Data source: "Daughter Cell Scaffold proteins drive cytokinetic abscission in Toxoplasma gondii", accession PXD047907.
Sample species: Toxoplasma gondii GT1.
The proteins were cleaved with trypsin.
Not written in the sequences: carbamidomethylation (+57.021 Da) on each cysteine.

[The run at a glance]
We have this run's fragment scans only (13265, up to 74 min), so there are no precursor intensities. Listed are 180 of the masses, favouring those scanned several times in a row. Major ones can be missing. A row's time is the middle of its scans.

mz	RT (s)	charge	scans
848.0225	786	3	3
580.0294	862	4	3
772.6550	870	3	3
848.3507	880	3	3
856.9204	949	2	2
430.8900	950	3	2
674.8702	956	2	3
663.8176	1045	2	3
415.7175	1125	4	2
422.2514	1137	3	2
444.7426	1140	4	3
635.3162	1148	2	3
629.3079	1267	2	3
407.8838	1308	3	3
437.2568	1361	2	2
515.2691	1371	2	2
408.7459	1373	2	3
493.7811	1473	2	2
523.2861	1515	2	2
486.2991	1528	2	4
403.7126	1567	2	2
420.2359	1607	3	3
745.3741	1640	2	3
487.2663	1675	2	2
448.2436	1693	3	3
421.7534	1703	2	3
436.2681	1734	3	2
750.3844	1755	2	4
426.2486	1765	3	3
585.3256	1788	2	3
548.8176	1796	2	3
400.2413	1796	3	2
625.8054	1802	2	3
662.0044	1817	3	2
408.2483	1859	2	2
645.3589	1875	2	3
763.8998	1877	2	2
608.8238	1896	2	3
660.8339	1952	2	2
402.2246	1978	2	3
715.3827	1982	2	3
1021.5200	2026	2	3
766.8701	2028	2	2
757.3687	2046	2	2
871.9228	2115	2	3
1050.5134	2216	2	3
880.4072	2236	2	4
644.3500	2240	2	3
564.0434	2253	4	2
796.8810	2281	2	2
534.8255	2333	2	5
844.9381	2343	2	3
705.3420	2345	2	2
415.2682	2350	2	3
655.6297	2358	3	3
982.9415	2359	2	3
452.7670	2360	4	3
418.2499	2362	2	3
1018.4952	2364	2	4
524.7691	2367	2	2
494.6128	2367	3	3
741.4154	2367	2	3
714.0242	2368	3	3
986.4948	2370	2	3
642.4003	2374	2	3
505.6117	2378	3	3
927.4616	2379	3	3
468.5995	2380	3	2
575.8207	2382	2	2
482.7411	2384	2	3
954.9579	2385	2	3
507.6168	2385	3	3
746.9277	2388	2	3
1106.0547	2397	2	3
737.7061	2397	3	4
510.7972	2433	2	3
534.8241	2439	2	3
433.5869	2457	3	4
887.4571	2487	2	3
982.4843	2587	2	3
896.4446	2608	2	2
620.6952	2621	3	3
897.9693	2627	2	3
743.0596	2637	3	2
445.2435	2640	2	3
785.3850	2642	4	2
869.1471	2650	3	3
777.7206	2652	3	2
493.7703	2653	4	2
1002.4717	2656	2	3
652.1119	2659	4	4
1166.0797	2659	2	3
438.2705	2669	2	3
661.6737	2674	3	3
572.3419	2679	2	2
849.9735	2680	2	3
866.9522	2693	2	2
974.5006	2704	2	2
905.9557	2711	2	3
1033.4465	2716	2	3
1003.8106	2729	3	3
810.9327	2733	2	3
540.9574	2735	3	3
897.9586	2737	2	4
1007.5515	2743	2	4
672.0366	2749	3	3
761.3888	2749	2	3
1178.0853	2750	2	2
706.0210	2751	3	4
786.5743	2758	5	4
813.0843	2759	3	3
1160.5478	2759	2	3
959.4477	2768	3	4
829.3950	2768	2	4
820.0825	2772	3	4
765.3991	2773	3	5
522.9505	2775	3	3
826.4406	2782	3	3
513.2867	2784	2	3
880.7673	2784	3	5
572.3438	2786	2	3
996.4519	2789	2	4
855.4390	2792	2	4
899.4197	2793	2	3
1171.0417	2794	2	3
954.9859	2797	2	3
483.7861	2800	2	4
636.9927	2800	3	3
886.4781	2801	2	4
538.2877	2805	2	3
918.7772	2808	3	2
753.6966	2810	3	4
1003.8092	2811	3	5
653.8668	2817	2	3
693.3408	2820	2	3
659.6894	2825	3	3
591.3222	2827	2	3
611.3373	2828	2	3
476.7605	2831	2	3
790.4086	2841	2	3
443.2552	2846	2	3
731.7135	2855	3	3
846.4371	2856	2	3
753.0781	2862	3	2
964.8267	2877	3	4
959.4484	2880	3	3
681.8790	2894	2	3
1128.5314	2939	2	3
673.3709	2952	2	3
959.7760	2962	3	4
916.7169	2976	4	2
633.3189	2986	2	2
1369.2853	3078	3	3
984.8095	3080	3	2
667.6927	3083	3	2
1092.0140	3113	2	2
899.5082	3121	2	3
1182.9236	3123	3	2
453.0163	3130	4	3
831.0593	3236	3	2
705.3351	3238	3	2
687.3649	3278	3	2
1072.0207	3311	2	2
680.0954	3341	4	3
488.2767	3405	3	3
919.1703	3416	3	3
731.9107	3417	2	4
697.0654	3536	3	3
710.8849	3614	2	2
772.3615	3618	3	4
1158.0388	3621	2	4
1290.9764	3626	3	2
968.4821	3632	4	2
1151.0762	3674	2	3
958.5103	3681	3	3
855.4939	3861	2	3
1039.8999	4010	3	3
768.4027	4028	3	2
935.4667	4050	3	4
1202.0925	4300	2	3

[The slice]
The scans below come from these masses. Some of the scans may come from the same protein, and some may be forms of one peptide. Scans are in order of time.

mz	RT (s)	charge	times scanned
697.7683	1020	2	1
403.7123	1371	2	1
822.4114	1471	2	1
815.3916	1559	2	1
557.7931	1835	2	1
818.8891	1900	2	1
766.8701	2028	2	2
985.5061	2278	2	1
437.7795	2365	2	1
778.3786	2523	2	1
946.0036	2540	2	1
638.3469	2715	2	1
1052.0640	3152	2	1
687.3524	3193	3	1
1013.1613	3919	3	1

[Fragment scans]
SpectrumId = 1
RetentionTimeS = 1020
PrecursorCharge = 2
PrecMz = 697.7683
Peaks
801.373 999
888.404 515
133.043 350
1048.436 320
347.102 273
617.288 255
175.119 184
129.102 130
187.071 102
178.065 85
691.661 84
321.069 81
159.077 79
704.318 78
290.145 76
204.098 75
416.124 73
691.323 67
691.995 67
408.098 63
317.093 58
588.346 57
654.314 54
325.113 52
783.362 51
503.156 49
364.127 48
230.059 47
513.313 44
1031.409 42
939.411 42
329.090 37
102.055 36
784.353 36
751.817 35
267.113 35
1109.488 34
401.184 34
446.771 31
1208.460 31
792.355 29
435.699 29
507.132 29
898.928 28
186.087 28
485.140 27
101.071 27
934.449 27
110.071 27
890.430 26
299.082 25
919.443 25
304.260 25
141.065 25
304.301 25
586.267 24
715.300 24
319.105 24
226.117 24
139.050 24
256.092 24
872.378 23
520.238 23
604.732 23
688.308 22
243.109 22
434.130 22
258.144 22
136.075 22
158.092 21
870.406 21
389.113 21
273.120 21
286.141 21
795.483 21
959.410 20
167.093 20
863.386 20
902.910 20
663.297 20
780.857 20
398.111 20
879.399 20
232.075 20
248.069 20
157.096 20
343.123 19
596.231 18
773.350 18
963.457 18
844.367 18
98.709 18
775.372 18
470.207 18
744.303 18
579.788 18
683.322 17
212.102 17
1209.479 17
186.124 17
Candidate peptides:
#1 DACCSPSPTEDR - very strong, 99%
Peak labels: 102.06 is E immonium | 133.04 is C(cam) immonium | 158.09 is y1-17 | 159.08 is a2 | 175.12 is y1 | 187.07 is b2 | 230.06 is internal-CS-18 | 232.08 is internal-AC | 248.07 is internal-CS | 273.12 is y2-17 | 286.14 is internal-SPT | 290.15 is y2 | 319.11 is a3 | 321.07 is internal-CC | 329.09 is b3-18 | 347.10 is b3 | 408.10 is internal-CCS | 435.70 is y8-18^2+ | 507.13 is b4 | 520.24 is y4 | 604.73 is y10^2+ | 617.29 is y5 | 704.32 is y6 | 783.36 is y7-18 | 784.35 is y7-17 | 801.37 is y7 | 888.40 is y8 | 1031.41 is y9-17 | 1048.44 is y9 | 1208.46 is y10

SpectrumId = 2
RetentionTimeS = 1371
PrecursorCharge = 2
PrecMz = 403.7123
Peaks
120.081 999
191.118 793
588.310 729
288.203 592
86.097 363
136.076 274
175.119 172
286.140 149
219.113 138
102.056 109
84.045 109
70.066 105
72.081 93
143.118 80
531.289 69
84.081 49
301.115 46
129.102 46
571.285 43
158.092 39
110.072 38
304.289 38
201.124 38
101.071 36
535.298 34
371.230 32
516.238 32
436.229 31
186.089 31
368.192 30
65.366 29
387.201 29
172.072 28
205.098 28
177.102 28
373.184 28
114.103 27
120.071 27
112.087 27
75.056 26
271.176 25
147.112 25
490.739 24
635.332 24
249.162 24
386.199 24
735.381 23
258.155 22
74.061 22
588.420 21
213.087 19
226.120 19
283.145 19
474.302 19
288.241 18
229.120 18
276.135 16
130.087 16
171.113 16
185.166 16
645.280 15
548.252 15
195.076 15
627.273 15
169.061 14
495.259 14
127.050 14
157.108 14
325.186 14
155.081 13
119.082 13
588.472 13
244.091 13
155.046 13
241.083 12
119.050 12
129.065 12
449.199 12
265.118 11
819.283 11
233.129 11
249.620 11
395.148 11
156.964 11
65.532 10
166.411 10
Candidate peptides:
#1 AFGQDLR - strong, 95%
Peak labels: 84.05 is Q-17 immonium | 86.10 is L/I immonium | 101.07 is Q immonium | 112.09 is R-17 immonium | 120.08 is F immonium | 157.11 is y1-18 | 158.09 is y1-17 | 175.12 is y1 | 177.10 is internal-FG-28 | 186.09 is internal-GQ | 191.12 is a2 | 201.12 is internal-DL-28 | 205.10 is internal-FG | 219.11 is b2 | 229.12 is internal-DL | 244.09 is internal-QD | 271.18 is y2-17 | 276.14 is b3 | 288.20 is y2 | 301.12 is internal-GQD | 368.19 is y6^2+ | 531.29 is y4 | 571.29 is y5-17 | 588.31 is y5 | 735.38 is y6

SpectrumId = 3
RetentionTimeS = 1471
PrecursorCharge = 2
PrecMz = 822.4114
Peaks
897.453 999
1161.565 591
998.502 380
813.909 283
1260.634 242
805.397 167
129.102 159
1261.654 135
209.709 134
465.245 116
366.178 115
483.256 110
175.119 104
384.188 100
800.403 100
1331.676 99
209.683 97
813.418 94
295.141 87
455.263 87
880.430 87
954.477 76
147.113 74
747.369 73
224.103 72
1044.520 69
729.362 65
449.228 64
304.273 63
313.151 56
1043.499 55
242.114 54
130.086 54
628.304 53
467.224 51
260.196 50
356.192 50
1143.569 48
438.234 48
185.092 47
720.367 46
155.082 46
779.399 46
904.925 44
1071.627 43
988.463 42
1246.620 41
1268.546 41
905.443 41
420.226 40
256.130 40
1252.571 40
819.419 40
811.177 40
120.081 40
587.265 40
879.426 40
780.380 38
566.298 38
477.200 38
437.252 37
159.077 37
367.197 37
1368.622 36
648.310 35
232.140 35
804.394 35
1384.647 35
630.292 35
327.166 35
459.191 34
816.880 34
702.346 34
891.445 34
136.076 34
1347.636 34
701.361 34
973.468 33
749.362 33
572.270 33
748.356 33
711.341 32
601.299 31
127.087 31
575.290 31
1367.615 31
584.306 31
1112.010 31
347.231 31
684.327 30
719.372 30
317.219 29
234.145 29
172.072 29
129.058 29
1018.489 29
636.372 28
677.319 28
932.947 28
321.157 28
Candidate peptides:
#1 GPSAAVYTPPQGGTQGR - very strong, 99%
Peak labels: 127.09 is a2 | 136.08 is Y immonium | 155.08 is b2 | 159.08 is internal-SA | 175.12 is y1 | 185.09 is internal-PS | 224.10 is b3-18 | 232.14 is y2 | 242.11 is b3 | 256.13 is internal-PSA | 295.14 is b4-18 | 313.15 is b4 | 327.17 is internal-PSAA | 356.19 is a5 | 366.18 is b5-18 | 384.19 is b5 | 449.23 is y9^2+ | 455.26 is a6 | 465.25 is b6-18 | 483.26 is b6 | 575.29 is y6 | 628.30 is b7-18 | 719.37 is a8 | 729.36 is b8-18 | 747.37 is b8 | 800.40 is y8 | 880.43 is y9-17 | 897.45 is y9 | 998.50 is y10 | 1161.57 is y11 | 1260.63 is y12 | 1331.68 is y13

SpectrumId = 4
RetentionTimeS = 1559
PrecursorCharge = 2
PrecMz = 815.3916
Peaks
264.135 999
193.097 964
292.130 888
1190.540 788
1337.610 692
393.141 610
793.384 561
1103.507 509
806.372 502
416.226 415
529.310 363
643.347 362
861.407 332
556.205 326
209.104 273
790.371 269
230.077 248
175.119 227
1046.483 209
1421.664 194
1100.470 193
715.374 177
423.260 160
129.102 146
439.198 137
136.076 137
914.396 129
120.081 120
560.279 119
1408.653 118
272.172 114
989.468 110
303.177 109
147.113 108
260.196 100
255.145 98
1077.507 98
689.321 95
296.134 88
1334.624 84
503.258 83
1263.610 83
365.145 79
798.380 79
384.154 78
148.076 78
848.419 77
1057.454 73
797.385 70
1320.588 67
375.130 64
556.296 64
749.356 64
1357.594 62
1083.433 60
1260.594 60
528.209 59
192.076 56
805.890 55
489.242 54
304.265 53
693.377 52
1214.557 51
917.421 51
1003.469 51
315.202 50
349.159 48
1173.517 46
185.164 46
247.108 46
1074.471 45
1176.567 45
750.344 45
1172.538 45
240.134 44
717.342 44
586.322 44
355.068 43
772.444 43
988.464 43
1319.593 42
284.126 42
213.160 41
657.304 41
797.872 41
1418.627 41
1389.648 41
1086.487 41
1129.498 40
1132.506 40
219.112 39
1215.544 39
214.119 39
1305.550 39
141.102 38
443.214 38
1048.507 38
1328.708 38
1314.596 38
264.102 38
Candidate peptides:
#1 AHSASVNDVAFDPSGR - strong, 90%
Peak labels: 120.08 is F immonium | 175.12 is y1 | 209.10 is b2 | 296.13 is b3 | 349.16 is b4-18 | 416.23 is y4 | 749.36 is y7 | 806.37 is precursor-18^2+ | 848.42 is y8 | 1077.51 is y10 | 1176.57 is y11 | 1214.56 is b12 | 1263.61 is y12 | 1334.62 is y13 | 1421.66 is y14

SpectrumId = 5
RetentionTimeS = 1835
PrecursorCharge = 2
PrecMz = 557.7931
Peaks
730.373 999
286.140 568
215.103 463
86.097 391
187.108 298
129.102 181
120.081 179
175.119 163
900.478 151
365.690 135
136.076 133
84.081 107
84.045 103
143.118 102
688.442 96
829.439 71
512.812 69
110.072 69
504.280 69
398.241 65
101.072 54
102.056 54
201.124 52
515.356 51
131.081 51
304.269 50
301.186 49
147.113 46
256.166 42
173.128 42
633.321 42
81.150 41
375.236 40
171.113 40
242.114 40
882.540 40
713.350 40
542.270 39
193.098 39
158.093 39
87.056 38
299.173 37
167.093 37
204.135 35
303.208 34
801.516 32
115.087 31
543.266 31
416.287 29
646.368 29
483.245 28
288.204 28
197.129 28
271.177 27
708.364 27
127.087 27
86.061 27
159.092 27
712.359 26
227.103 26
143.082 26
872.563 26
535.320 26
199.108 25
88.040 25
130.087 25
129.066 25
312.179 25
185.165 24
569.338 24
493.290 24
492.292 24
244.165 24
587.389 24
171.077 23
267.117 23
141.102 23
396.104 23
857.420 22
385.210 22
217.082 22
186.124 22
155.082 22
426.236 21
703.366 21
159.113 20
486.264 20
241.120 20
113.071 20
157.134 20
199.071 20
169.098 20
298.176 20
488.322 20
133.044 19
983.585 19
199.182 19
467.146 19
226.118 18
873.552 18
Candidate peptides:
#1 DVAVPEESLR - very strong, 99%
Peak labels: 84.05 is E-18 immonium | 86.10 is L/I immonium | 88.04 is a1 | 102.06 is E immonium | 143.12 is internal-VA-28 | 158.09 is y1-17 | 171.11 is internal-VA | 173.13 is internal-SL-28 | 175.12 is y1 | 187.11 is a2 | 197.13 is internal-VP | 199.07 is internal-ES-18 | 199.11 is internal-PE-28 | 201.12 is internal-SL | 215.10 is b2 | 217.08 is internal-ES | 227.10 is internal-PE | 271.18 is y2-17 | 286.14 is b3 | 288.20 is y2 | 365.69 is y6^2+ | 375.24 is y3 | 385.21 is b4 | 486.26 is y4-18 | 504.28 is y4 | 633.32 is y5 | 712.36 is y6-18 | 713.35 is y6-17 | 730.37 is y6 | 829.44 is y7 | 900.48 is y8

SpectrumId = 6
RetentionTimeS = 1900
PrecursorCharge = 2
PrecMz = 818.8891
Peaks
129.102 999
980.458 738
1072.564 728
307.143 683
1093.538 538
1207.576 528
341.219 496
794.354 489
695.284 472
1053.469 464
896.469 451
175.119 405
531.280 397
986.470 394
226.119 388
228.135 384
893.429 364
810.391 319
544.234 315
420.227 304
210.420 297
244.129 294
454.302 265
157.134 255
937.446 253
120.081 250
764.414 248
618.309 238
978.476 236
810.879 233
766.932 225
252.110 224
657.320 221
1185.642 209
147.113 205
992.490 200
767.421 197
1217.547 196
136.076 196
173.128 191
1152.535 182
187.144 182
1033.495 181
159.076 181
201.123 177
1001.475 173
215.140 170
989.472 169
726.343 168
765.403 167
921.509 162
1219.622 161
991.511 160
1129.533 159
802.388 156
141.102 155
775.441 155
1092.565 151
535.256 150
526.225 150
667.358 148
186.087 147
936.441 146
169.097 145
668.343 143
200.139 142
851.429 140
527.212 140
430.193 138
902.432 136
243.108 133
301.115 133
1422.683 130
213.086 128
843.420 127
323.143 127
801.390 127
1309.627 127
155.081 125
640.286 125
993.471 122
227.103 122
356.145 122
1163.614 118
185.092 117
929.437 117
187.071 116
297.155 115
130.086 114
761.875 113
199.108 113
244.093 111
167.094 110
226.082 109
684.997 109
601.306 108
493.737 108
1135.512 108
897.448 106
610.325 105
Candidate peptides:
#1 DADKNLSVVCDICK - very strong, 99%
Peak labels: 129.10 is y1-18 | 130.09 is y1-17 | 147.11 is y1 | 159.08 is a2 | 187.07 is b2 | 307.14 is y2 | 420.23 is y3 | 430.19 is b4 | 526.23 is b5-18 | 527.21 is b5-17 | 535.26 is y4 | 544.23 is b5 | 657.32 is b6 | 668.34 is y11^2+ | 695.28 is y5 | 726.34 is b7-18 | 794.35 is y6 | 843.42 is b8 | 893.43 is y7 | 980.46 is y8 | 1093.54 is y9 | 1207.58 is y10 | 1217.55 is b11

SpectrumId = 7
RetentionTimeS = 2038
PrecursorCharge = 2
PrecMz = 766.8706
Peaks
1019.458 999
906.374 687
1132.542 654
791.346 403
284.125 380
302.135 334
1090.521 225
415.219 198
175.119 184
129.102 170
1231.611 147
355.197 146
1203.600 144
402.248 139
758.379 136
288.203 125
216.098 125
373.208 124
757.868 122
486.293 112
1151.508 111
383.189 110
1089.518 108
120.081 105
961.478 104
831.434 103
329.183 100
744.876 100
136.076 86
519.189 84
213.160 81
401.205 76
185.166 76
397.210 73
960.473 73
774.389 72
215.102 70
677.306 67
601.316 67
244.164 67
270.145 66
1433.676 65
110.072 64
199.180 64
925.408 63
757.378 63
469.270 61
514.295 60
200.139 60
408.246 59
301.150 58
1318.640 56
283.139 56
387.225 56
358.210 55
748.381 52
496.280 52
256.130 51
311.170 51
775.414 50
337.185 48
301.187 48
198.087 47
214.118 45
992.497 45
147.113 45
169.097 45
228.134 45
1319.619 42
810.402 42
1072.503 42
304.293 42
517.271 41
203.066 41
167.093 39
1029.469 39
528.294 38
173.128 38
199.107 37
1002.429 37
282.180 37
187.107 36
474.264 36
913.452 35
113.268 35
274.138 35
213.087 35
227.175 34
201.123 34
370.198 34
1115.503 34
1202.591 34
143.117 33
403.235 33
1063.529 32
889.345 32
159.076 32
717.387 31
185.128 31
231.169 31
Candidate peptides: no reliable match
A peptide near this m/z would explain some peaks: NTLIEEGGSGVALDR [z=2] - 175.12 is y1 | 216.10 is b2 | 329.18 is b3 | 474.26 is y4 | 717.39 is y7 | 757.38 is b7 | 831.43 is y9 | 960.47 is y10 | 1089.52 is y11

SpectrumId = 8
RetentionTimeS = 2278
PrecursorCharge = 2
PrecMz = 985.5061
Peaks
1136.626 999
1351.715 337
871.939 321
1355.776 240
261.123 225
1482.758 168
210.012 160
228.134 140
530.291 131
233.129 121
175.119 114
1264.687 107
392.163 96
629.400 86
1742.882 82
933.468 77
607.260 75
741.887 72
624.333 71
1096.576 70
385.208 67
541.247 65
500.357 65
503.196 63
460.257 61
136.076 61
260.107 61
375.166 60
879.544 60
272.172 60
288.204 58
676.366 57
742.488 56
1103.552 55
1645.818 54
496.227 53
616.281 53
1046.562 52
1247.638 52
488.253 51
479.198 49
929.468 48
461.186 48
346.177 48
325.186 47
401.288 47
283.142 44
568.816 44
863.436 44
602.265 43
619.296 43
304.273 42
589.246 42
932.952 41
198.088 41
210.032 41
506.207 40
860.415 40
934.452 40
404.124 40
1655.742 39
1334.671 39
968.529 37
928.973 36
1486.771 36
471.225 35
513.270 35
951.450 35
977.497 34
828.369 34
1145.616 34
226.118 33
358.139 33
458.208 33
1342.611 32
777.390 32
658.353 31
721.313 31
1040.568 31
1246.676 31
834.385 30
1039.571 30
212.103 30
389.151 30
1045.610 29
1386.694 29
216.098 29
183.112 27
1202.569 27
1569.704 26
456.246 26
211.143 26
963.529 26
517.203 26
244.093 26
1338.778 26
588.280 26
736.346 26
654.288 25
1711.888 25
Candidate peptides:
#1 INPYMSQPCHIEVILR - very strong, 99%
Peak labels: 136.08 is Y immonium | 175.12 is y1 | 198.09 is internal-SQ-18 | 212.10 is internal-NP | 216.10 is internal-SQ | 226.12 is internal-QP | 228.13 is b2 | 233.13 is internal-PY-28 | 261.12 is internal-PY | 288.20 is y2 | 325.19 is b3 | 375.17 is internal-NPY | 392.16 is internal-PYM | 401.29 is y3 | 460.26 is a4 | 471.23 is b4-17 | 479.20 is internal-PYMS | 488.25 is b4 | 500.36 is y4 | 506.21 is internal-NPYM | 568.82 is y9^2+ | 602.27 is b5-17 | 607.26 is internal-PYMSQ | 619.30 is b5 | 624.33 is y10-17^2+ | 629.40 is y5 | 676.37 is y11^2+ | 736.35 is internal-PCHIEV | 741.89 is y12^2+ | 742.49 is y6 | 834.39 is b7 | 863.44 is y14-17^2+ | 871.94 is y14^2+ | 879.54 is y7 | 928.97 is y15^2+ | 929.47 is y15^2+ isotope | 1039.57 is y8 | 1040.57 is y8 isotope | 1136.63 is y9 | 1246.68 is y10-18 | 1247.64 is y10-17 | 1264.69 is y10 | 1334.67 is y11-17 | 1351.72 is y11 | 1482.76 is y12 | 1569.70 is b13 | 1645.82 is y13 | 1742.88 is y14

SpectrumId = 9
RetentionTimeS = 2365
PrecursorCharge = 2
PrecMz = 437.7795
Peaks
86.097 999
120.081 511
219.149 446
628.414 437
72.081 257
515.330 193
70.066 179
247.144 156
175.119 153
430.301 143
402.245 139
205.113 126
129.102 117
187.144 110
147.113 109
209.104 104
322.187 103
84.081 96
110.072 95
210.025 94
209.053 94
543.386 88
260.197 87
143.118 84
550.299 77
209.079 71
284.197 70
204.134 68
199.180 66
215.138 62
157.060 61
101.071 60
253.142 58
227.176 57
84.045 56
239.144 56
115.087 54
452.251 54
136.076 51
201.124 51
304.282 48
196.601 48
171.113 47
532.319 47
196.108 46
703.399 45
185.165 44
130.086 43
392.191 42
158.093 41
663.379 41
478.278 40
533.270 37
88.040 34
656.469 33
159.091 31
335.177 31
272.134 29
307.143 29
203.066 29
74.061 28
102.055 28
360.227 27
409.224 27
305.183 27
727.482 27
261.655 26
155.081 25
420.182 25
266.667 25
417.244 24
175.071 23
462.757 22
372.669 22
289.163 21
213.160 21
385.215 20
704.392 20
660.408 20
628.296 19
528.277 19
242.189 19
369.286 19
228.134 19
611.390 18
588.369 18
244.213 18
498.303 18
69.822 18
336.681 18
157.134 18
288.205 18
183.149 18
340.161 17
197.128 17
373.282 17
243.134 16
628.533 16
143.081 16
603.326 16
Candidate peptides:
#1 FVLLLNR - weak, 50%
#2 FVLLINR - weak, 50%
Mass alone cannot separate the I and L versions.
Peak labels under the best match: 72.08 is V immonium | 86.10 is L/I immonium | 120.08 is F immonium | 158.09 is y1-17 | 175.12 is y1 | 185.17 is internal-VL-28 | 199.18 is internal-LL-28 | 213.16 is internal-VL | 219.15 is a2 | 227.18 is internal-LL | 228.13 is internal-LN | 247.14 is b2 | 272.13 is y2-17 | 289.16 is y2 | 360.23 is b3 | 385.22 is y3-17 | 402.25 is y3 | 498.30 is y4-17 | 515.33 is y4 | 611.39 is y5-17 | 628.41 is y5 | 727.48 is y6

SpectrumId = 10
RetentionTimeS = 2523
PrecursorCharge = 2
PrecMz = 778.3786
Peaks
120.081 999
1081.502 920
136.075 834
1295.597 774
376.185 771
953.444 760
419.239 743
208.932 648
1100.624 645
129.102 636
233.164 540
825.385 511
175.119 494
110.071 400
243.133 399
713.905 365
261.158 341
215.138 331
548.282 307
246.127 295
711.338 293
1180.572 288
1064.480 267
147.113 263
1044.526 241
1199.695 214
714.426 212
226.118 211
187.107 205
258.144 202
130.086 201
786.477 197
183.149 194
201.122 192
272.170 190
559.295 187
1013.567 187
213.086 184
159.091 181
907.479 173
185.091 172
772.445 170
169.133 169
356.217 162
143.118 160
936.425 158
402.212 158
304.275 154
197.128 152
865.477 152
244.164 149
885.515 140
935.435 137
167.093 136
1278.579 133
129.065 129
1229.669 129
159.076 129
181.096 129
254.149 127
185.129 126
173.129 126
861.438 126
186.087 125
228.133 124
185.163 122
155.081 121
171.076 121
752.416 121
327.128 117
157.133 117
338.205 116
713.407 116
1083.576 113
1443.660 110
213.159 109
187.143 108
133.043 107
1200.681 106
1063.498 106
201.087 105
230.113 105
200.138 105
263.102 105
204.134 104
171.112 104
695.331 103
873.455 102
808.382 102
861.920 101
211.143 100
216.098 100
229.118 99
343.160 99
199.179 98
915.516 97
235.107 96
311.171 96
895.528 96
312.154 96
Candidate peptides:
#1 IFDVQQNYEPFR - very strong, 99%
Peak labels: 120.08 is F immonium | 136.08 is Y immonium | 175.12 is y1 | 200.14 is internal-VQ-28 | 228.13 is internal-VQ | 233.16 is a2 | 235.11 is internal-FD-28 | 261.16 is b2 | 263.10 is internal-FD | 343.16 is internal-DVQ | 376.19 is b3 | 402.21 is y3-17 | 419.24 is y3 | 548.28 is y4 | 711.34 is y5 | 825.39 is y6 | 935.44 is y7-18 | 936.43 is y7-17 | 953.44 is y7 | 1063.50 is y8-18 | 1064.48 is y8-17 | 1081.50 is y8 | 1180.57 is y9 | 1278.58 is y10-17 | 1295.60 is y10

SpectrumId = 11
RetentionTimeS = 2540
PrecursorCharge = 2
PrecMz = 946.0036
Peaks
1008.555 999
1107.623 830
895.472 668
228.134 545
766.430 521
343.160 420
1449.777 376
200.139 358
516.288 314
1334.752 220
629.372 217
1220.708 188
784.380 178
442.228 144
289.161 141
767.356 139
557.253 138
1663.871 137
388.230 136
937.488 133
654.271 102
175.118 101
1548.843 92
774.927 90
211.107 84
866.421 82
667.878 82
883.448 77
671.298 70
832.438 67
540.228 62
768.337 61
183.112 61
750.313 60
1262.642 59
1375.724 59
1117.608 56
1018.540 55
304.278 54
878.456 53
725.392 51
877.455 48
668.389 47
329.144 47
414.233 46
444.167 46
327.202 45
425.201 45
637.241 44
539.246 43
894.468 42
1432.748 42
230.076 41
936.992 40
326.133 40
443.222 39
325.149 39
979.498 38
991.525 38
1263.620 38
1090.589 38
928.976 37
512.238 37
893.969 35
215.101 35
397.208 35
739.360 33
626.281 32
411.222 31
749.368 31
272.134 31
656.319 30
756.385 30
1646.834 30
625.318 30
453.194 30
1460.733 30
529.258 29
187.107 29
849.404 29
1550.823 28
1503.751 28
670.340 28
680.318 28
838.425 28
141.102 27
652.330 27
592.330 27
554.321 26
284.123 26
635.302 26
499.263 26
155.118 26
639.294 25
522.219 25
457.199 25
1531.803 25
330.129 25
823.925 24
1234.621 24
Candidate peptides:
#1 NLDVDNLVIEHIQVNR - very strong, 99%
Peak labels: 175.12 is y1 | 187.11 is internal-DV-28 | 200.14 is a2 | 211.11 is b2-17 | 215.10 is internal-DV | 228.13 is b2 | 230.08 is internal-DN | 272.13 is y2-17 | 289.16 is y2 | 325.15 is b3-18 | 326.13 is b3-17 | 327.20 is internal-NLV | 329.14 is internal-VDN | 330.13 is internal-DVD | 343.16 is b3 | 388.23 is y3 | 414.23 is a4 | 425.20 is b4-17 | 442.23 is b4 | 499.26 is y4-17 | 516.29 is y4 | 529.26 is a5 | 539.25 is b5-18 | 540.23 is b5-17 | 554.32 is y9^2+ | 557.25 is b5 | 629.37 is y5 | 654.27 is b6-17 | 667.88 is y11^2+ | 671.30 is b6 | 725.39 is y12^2+ | 756.39 is a7 | 766.43 is y6 | 767.36 is b7-17 | 774.93 is y13^2+ | 784.38 is b7 | 823.93 is y14-17^2+ | 832.44 is y14^2+ | 866.42 is b8-17 | 877.46 is y7-18 | 878.46 is y7-18 isotope | 883.45 is b8 | 895.47 is y7 | 936.99 is precursor-18^2+ | 937.49 is precursor-17^2+ | 979.50 is b9-17 | 991.53 is y8-17 | 1008.56 is y8 | 1090.59 is y9-17 | 1107.62 is y9 | 1220.71 is y10 | 1262.64 is b11 | 1334.75 is y11 | 1375.72 is b12 | 1432.75 is y12-17 | 1449.78 is y12 | 1548.84 is y13 | 1646.83 is y14-17 | 1663.87 is y14

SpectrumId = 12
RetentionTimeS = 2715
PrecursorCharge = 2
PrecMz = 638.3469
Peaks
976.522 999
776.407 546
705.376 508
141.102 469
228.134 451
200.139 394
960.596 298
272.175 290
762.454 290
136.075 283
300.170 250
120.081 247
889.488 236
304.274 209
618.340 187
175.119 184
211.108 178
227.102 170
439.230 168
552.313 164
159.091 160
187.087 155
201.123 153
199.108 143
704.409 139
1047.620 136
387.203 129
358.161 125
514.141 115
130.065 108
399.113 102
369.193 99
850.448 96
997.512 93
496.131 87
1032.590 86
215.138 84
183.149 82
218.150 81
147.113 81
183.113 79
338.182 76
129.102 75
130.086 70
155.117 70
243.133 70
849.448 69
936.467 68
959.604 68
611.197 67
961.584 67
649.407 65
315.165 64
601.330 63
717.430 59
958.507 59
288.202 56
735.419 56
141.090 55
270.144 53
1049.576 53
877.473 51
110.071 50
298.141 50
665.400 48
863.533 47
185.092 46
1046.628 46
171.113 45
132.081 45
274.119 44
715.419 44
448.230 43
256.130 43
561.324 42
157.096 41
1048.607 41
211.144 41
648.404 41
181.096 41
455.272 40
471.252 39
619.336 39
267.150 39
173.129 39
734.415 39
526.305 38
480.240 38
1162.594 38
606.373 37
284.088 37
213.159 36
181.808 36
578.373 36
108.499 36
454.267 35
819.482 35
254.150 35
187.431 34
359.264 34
Candidate peptides:
#1 LWSLASGLCLR - very strong, 99%
Peak labels: 159.09 is W immonium | 175.12 is y1 | 272.18 is a2 | 288.20 is y2 | 300.17 is b2 | 369.19 is b3-18 | 387.20 is b3 | 448.23 is y3 | 561.32 is y4 | 618.34 is y5 | 705.38 is y6 | 776.41 is y7 | 889.49 is y8 | 958.51 is y9-18 | 976.52 is y9 | 1162.59 is y10
Further peaks fit a co-eluting peptide: NLSPTLAAFLVK [z=2] - 147.11 is y1 | 228.13 is b2 | 315.17 is b3 | 359.26 is y3 | 648.40 is y6 | 1046.63 is y10

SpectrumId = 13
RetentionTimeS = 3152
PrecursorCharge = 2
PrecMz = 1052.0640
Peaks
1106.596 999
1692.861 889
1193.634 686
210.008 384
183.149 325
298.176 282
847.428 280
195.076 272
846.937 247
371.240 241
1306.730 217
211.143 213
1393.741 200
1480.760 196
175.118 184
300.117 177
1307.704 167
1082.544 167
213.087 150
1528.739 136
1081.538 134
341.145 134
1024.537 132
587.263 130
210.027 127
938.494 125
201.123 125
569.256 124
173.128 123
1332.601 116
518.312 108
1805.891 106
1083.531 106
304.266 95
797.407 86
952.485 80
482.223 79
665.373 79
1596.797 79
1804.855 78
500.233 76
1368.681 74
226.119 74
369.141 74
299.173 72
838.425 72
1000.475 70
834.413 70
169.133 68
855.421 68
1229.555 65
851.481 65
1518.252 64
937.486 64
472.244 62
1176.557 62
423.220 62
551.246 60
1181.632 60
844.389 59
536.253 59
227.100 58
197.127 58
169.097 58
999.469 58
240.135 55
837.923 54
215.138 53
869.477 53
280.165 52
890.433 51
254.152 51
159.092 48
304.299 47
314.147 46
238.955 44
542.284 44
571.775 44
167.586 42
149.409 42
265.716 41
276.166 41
Candidate peptides:
#1 SLPLPDSSLSPASSVFFPVR - very strong, 99%
Peak labels: 169.10 is internal-PA | 169.13 is internal-PV-28 | 173.13 is a2 | 175.12 is y1 | 183.15 is internal-LP-28 | 197.13 is internal-PV | 201.12 is b2 | 211.14 is internal-LP | 213.09 is internal-PD | 280.17 is b3-18 | 298.18 is b3 | 300.12 is internal-PDS | 371.24 is y3 | 423.22 is internal-PLPD | 500.23 is internal-PDSSL | 518.31 is y4 | 587.26 is internal-PDSSLS | 665.37 is y5 | 797.41 is b8 | 837.92 is y16-18^2+ | 838.43 is y16-17^2+ | 846.94 is y16^2+ | 851.48 is y7 | 938.49 is y8 | 1106.60 is y10 | 1193.63 is y11 | 1306.73 is y12 | 1393.74 is y13 | 1480.76 is y14 | 1692.86 is y16

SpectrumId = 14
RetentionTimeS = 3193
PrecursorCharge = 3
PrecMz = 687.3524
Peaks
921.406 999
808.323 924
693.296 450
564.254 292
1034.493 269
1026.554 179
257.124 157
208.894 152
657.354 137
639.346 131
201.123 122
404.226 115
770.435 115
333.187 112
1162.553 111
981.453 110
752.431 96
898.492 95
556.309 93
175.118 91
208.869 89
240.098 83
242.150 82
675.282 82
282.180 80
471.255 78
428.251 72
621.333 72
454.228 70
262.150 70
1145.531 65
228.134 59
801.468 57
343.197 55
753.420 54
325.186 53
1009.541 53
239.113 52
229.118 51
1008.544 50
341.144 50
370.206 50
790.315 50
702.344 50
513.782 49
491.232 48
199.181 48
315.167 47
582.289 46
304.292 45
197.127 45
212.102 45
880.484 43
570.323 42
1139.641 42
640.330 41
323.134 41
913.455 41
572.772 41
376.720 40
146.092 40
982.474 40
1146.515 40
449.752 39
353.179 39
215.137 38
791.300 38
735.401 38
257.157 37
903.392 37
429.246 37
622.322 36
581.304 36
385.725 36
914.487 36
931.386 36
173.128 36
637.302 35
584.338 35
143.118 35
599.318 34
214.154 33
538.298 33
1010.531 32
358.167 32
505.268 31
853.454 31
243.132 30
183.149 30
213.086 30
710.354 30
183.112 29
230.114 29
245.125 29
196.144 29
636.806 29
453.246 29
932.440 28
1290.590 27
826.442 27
Candidate peptides:
#1 LSVQQTLQQIIDECAASR - very strong, 99%
Peak labels: 173.13 is a2 | 175.12 is y1 | 183.11 is b2-18 | 197.13 is internal-TL-18 | 201.12 is b2 | 212.10 is internal-QT-18 | 214.15 is internal-LQ-28 | 215.14 is internal-TL | 228.13 is internal-VQ | 229.12 is internal-ID | 230.11 is internal-QT | 242.15 is internal-LQ | 245.13 is y2-17 | 257.12 is internal-QQ | 262.15 is y2 | 282.18 is b3-18 | 315.17 is internal-SVQ | 325.19 is internal-QTL-18 | 333.19 is y3 | 343.20 is internal-QTL | 370.21 is internal-LQQ | 404.23 is y4 | 428.25 is b4 | 471.26 is internal-QQTL | 538.30 is b5-18 | 556.31 is b5 | 564.25 is y5 | 572.77 is y10-18^2+ | 636.81 is y11-18^2+ | 637.30 is y11-17^2+ | 639.35 is b6-18 | 640.33 is b6-17 | 657.35 is b6 | 675.28 is y6-18 | 693.30 is y6 | 702.34 is y12^2+ | 752.43 is b7-18 | 753.42 is b7-17 | 770.44 is b7 | 790.32 is y7-18 | 791.30 is y7-17 | 808.32 is y7 | 880.48 is b8-18 | 898.49 is b8 | 903.39 is y8-18 | 921.41 is y8 | 1008.54 is b9-18 | 1009.54 is b9-18 isotope | 1026.55 is b9 | 1034.49 is y9 | 1139.64 is b10 | 1145.53 is y10-17 | 1162.55 is y10 | 1290.59 is y11

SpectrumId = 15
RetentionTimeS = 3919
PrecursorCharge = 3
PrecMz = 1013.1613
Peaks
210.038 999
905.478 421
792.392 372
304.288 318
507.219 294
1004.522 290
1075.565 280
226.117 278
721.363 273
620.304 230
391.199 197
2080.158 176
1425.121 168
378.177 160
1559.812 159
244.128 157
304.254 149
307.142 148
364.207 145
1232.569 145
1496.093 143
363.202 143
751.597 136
Candidate peptides:
#1 GSVFPASSESPVSTAATDAAEAVIATLEACK - strong, 90%
Peak labels: 226.12 is b3-18 | 244.13 is b3 | 307.14 is y2 | 363.20 is a4 | 378.18 is y3 | 391.20 is b4 | 507.22 is y4 | 620.30 is y5 | 721.36 is y6 | 792.39 is y7 | 905.48 is y8 | 1075.57 is y10 | 1232.57 is b13

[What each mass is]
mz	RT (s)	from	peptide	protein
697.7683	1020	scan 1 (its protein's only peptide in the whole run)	DACCSPSPTEDR	ubiquitinyl hydrolase 1 (S7W793) (rests on one peptide)
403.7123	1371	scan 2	AFGQDLR	Ribosomal protein RPL17 (A0A125YQZ7)
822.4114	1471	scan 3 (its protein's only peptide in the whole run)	GPSAAVYTPPQGGTQGR	ubiquitinyl hydrolase 1 (S7UKI2) (rests on one peptide)
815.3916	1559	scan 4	AHSASVNDVAFDPSGR	WD domain, G-beta repeat-containing protein (S7UK59)
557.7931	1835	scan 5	DVAVPEESLR	WD domain, G-beta repeat-containing protein (S7UK59)
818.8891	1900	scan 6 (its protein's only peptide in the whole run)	DADKNLSVVCDICK	Uncharacterized protein (S7W2W4) (rests on one peptide)
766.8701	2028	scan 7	unassigned	-
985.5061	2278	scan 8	INPYMSQPCHIEVILR	Ribosomal protein RPL17 (A0A125YQZ7)
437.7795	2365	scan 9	FVLLLNR (I or L uncertain)	-
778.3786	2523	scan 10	IFDVQQNYEPFR	WD domain, G-beta repeat-containing protein (S7UK59)
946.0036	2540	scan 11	NLDVDNLVIEHIQVNR	Ribosomal protein RPL17 (A0A125YQZ7)
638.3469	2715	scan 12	LWSLASGLCLR	WD domain, G-beta repeat-containing protein (S7UK59)
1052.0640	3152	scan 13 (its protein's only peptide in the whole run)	SLPLPDSSLSPASSVFFPVR	Conserved oligomeric Golgi complex subunit 3 (S7UIF5) (rests on one peptide)
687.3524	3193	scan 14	LSVQQTLQQIIDECAASR	Uncharacterized protein (S7UJL0)
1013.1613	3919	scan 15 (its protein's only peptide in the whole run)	GSVFPASSESPVSTAATDAAEAVIATLEACK	Trichohyalin (A0A125YIH3) (rests on one peptide)

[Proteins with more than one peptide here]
- Scans 2, 8 and 11: 3 peptides of Ribosomal protein RPL17 (TGGT1_299050, A0A125YQZ7). These scans cover residues 17-23, 112-127 and 142-157 of its 195 residues.
- Scans 4, 5, 10 and 12: 4 peptides of WD domain, G-beta repeat-containing protein (TGGT1_319570, S7UK59). These scans cover residues 349-364, 377-388, 443-453 and 473-482 of its 690 residues.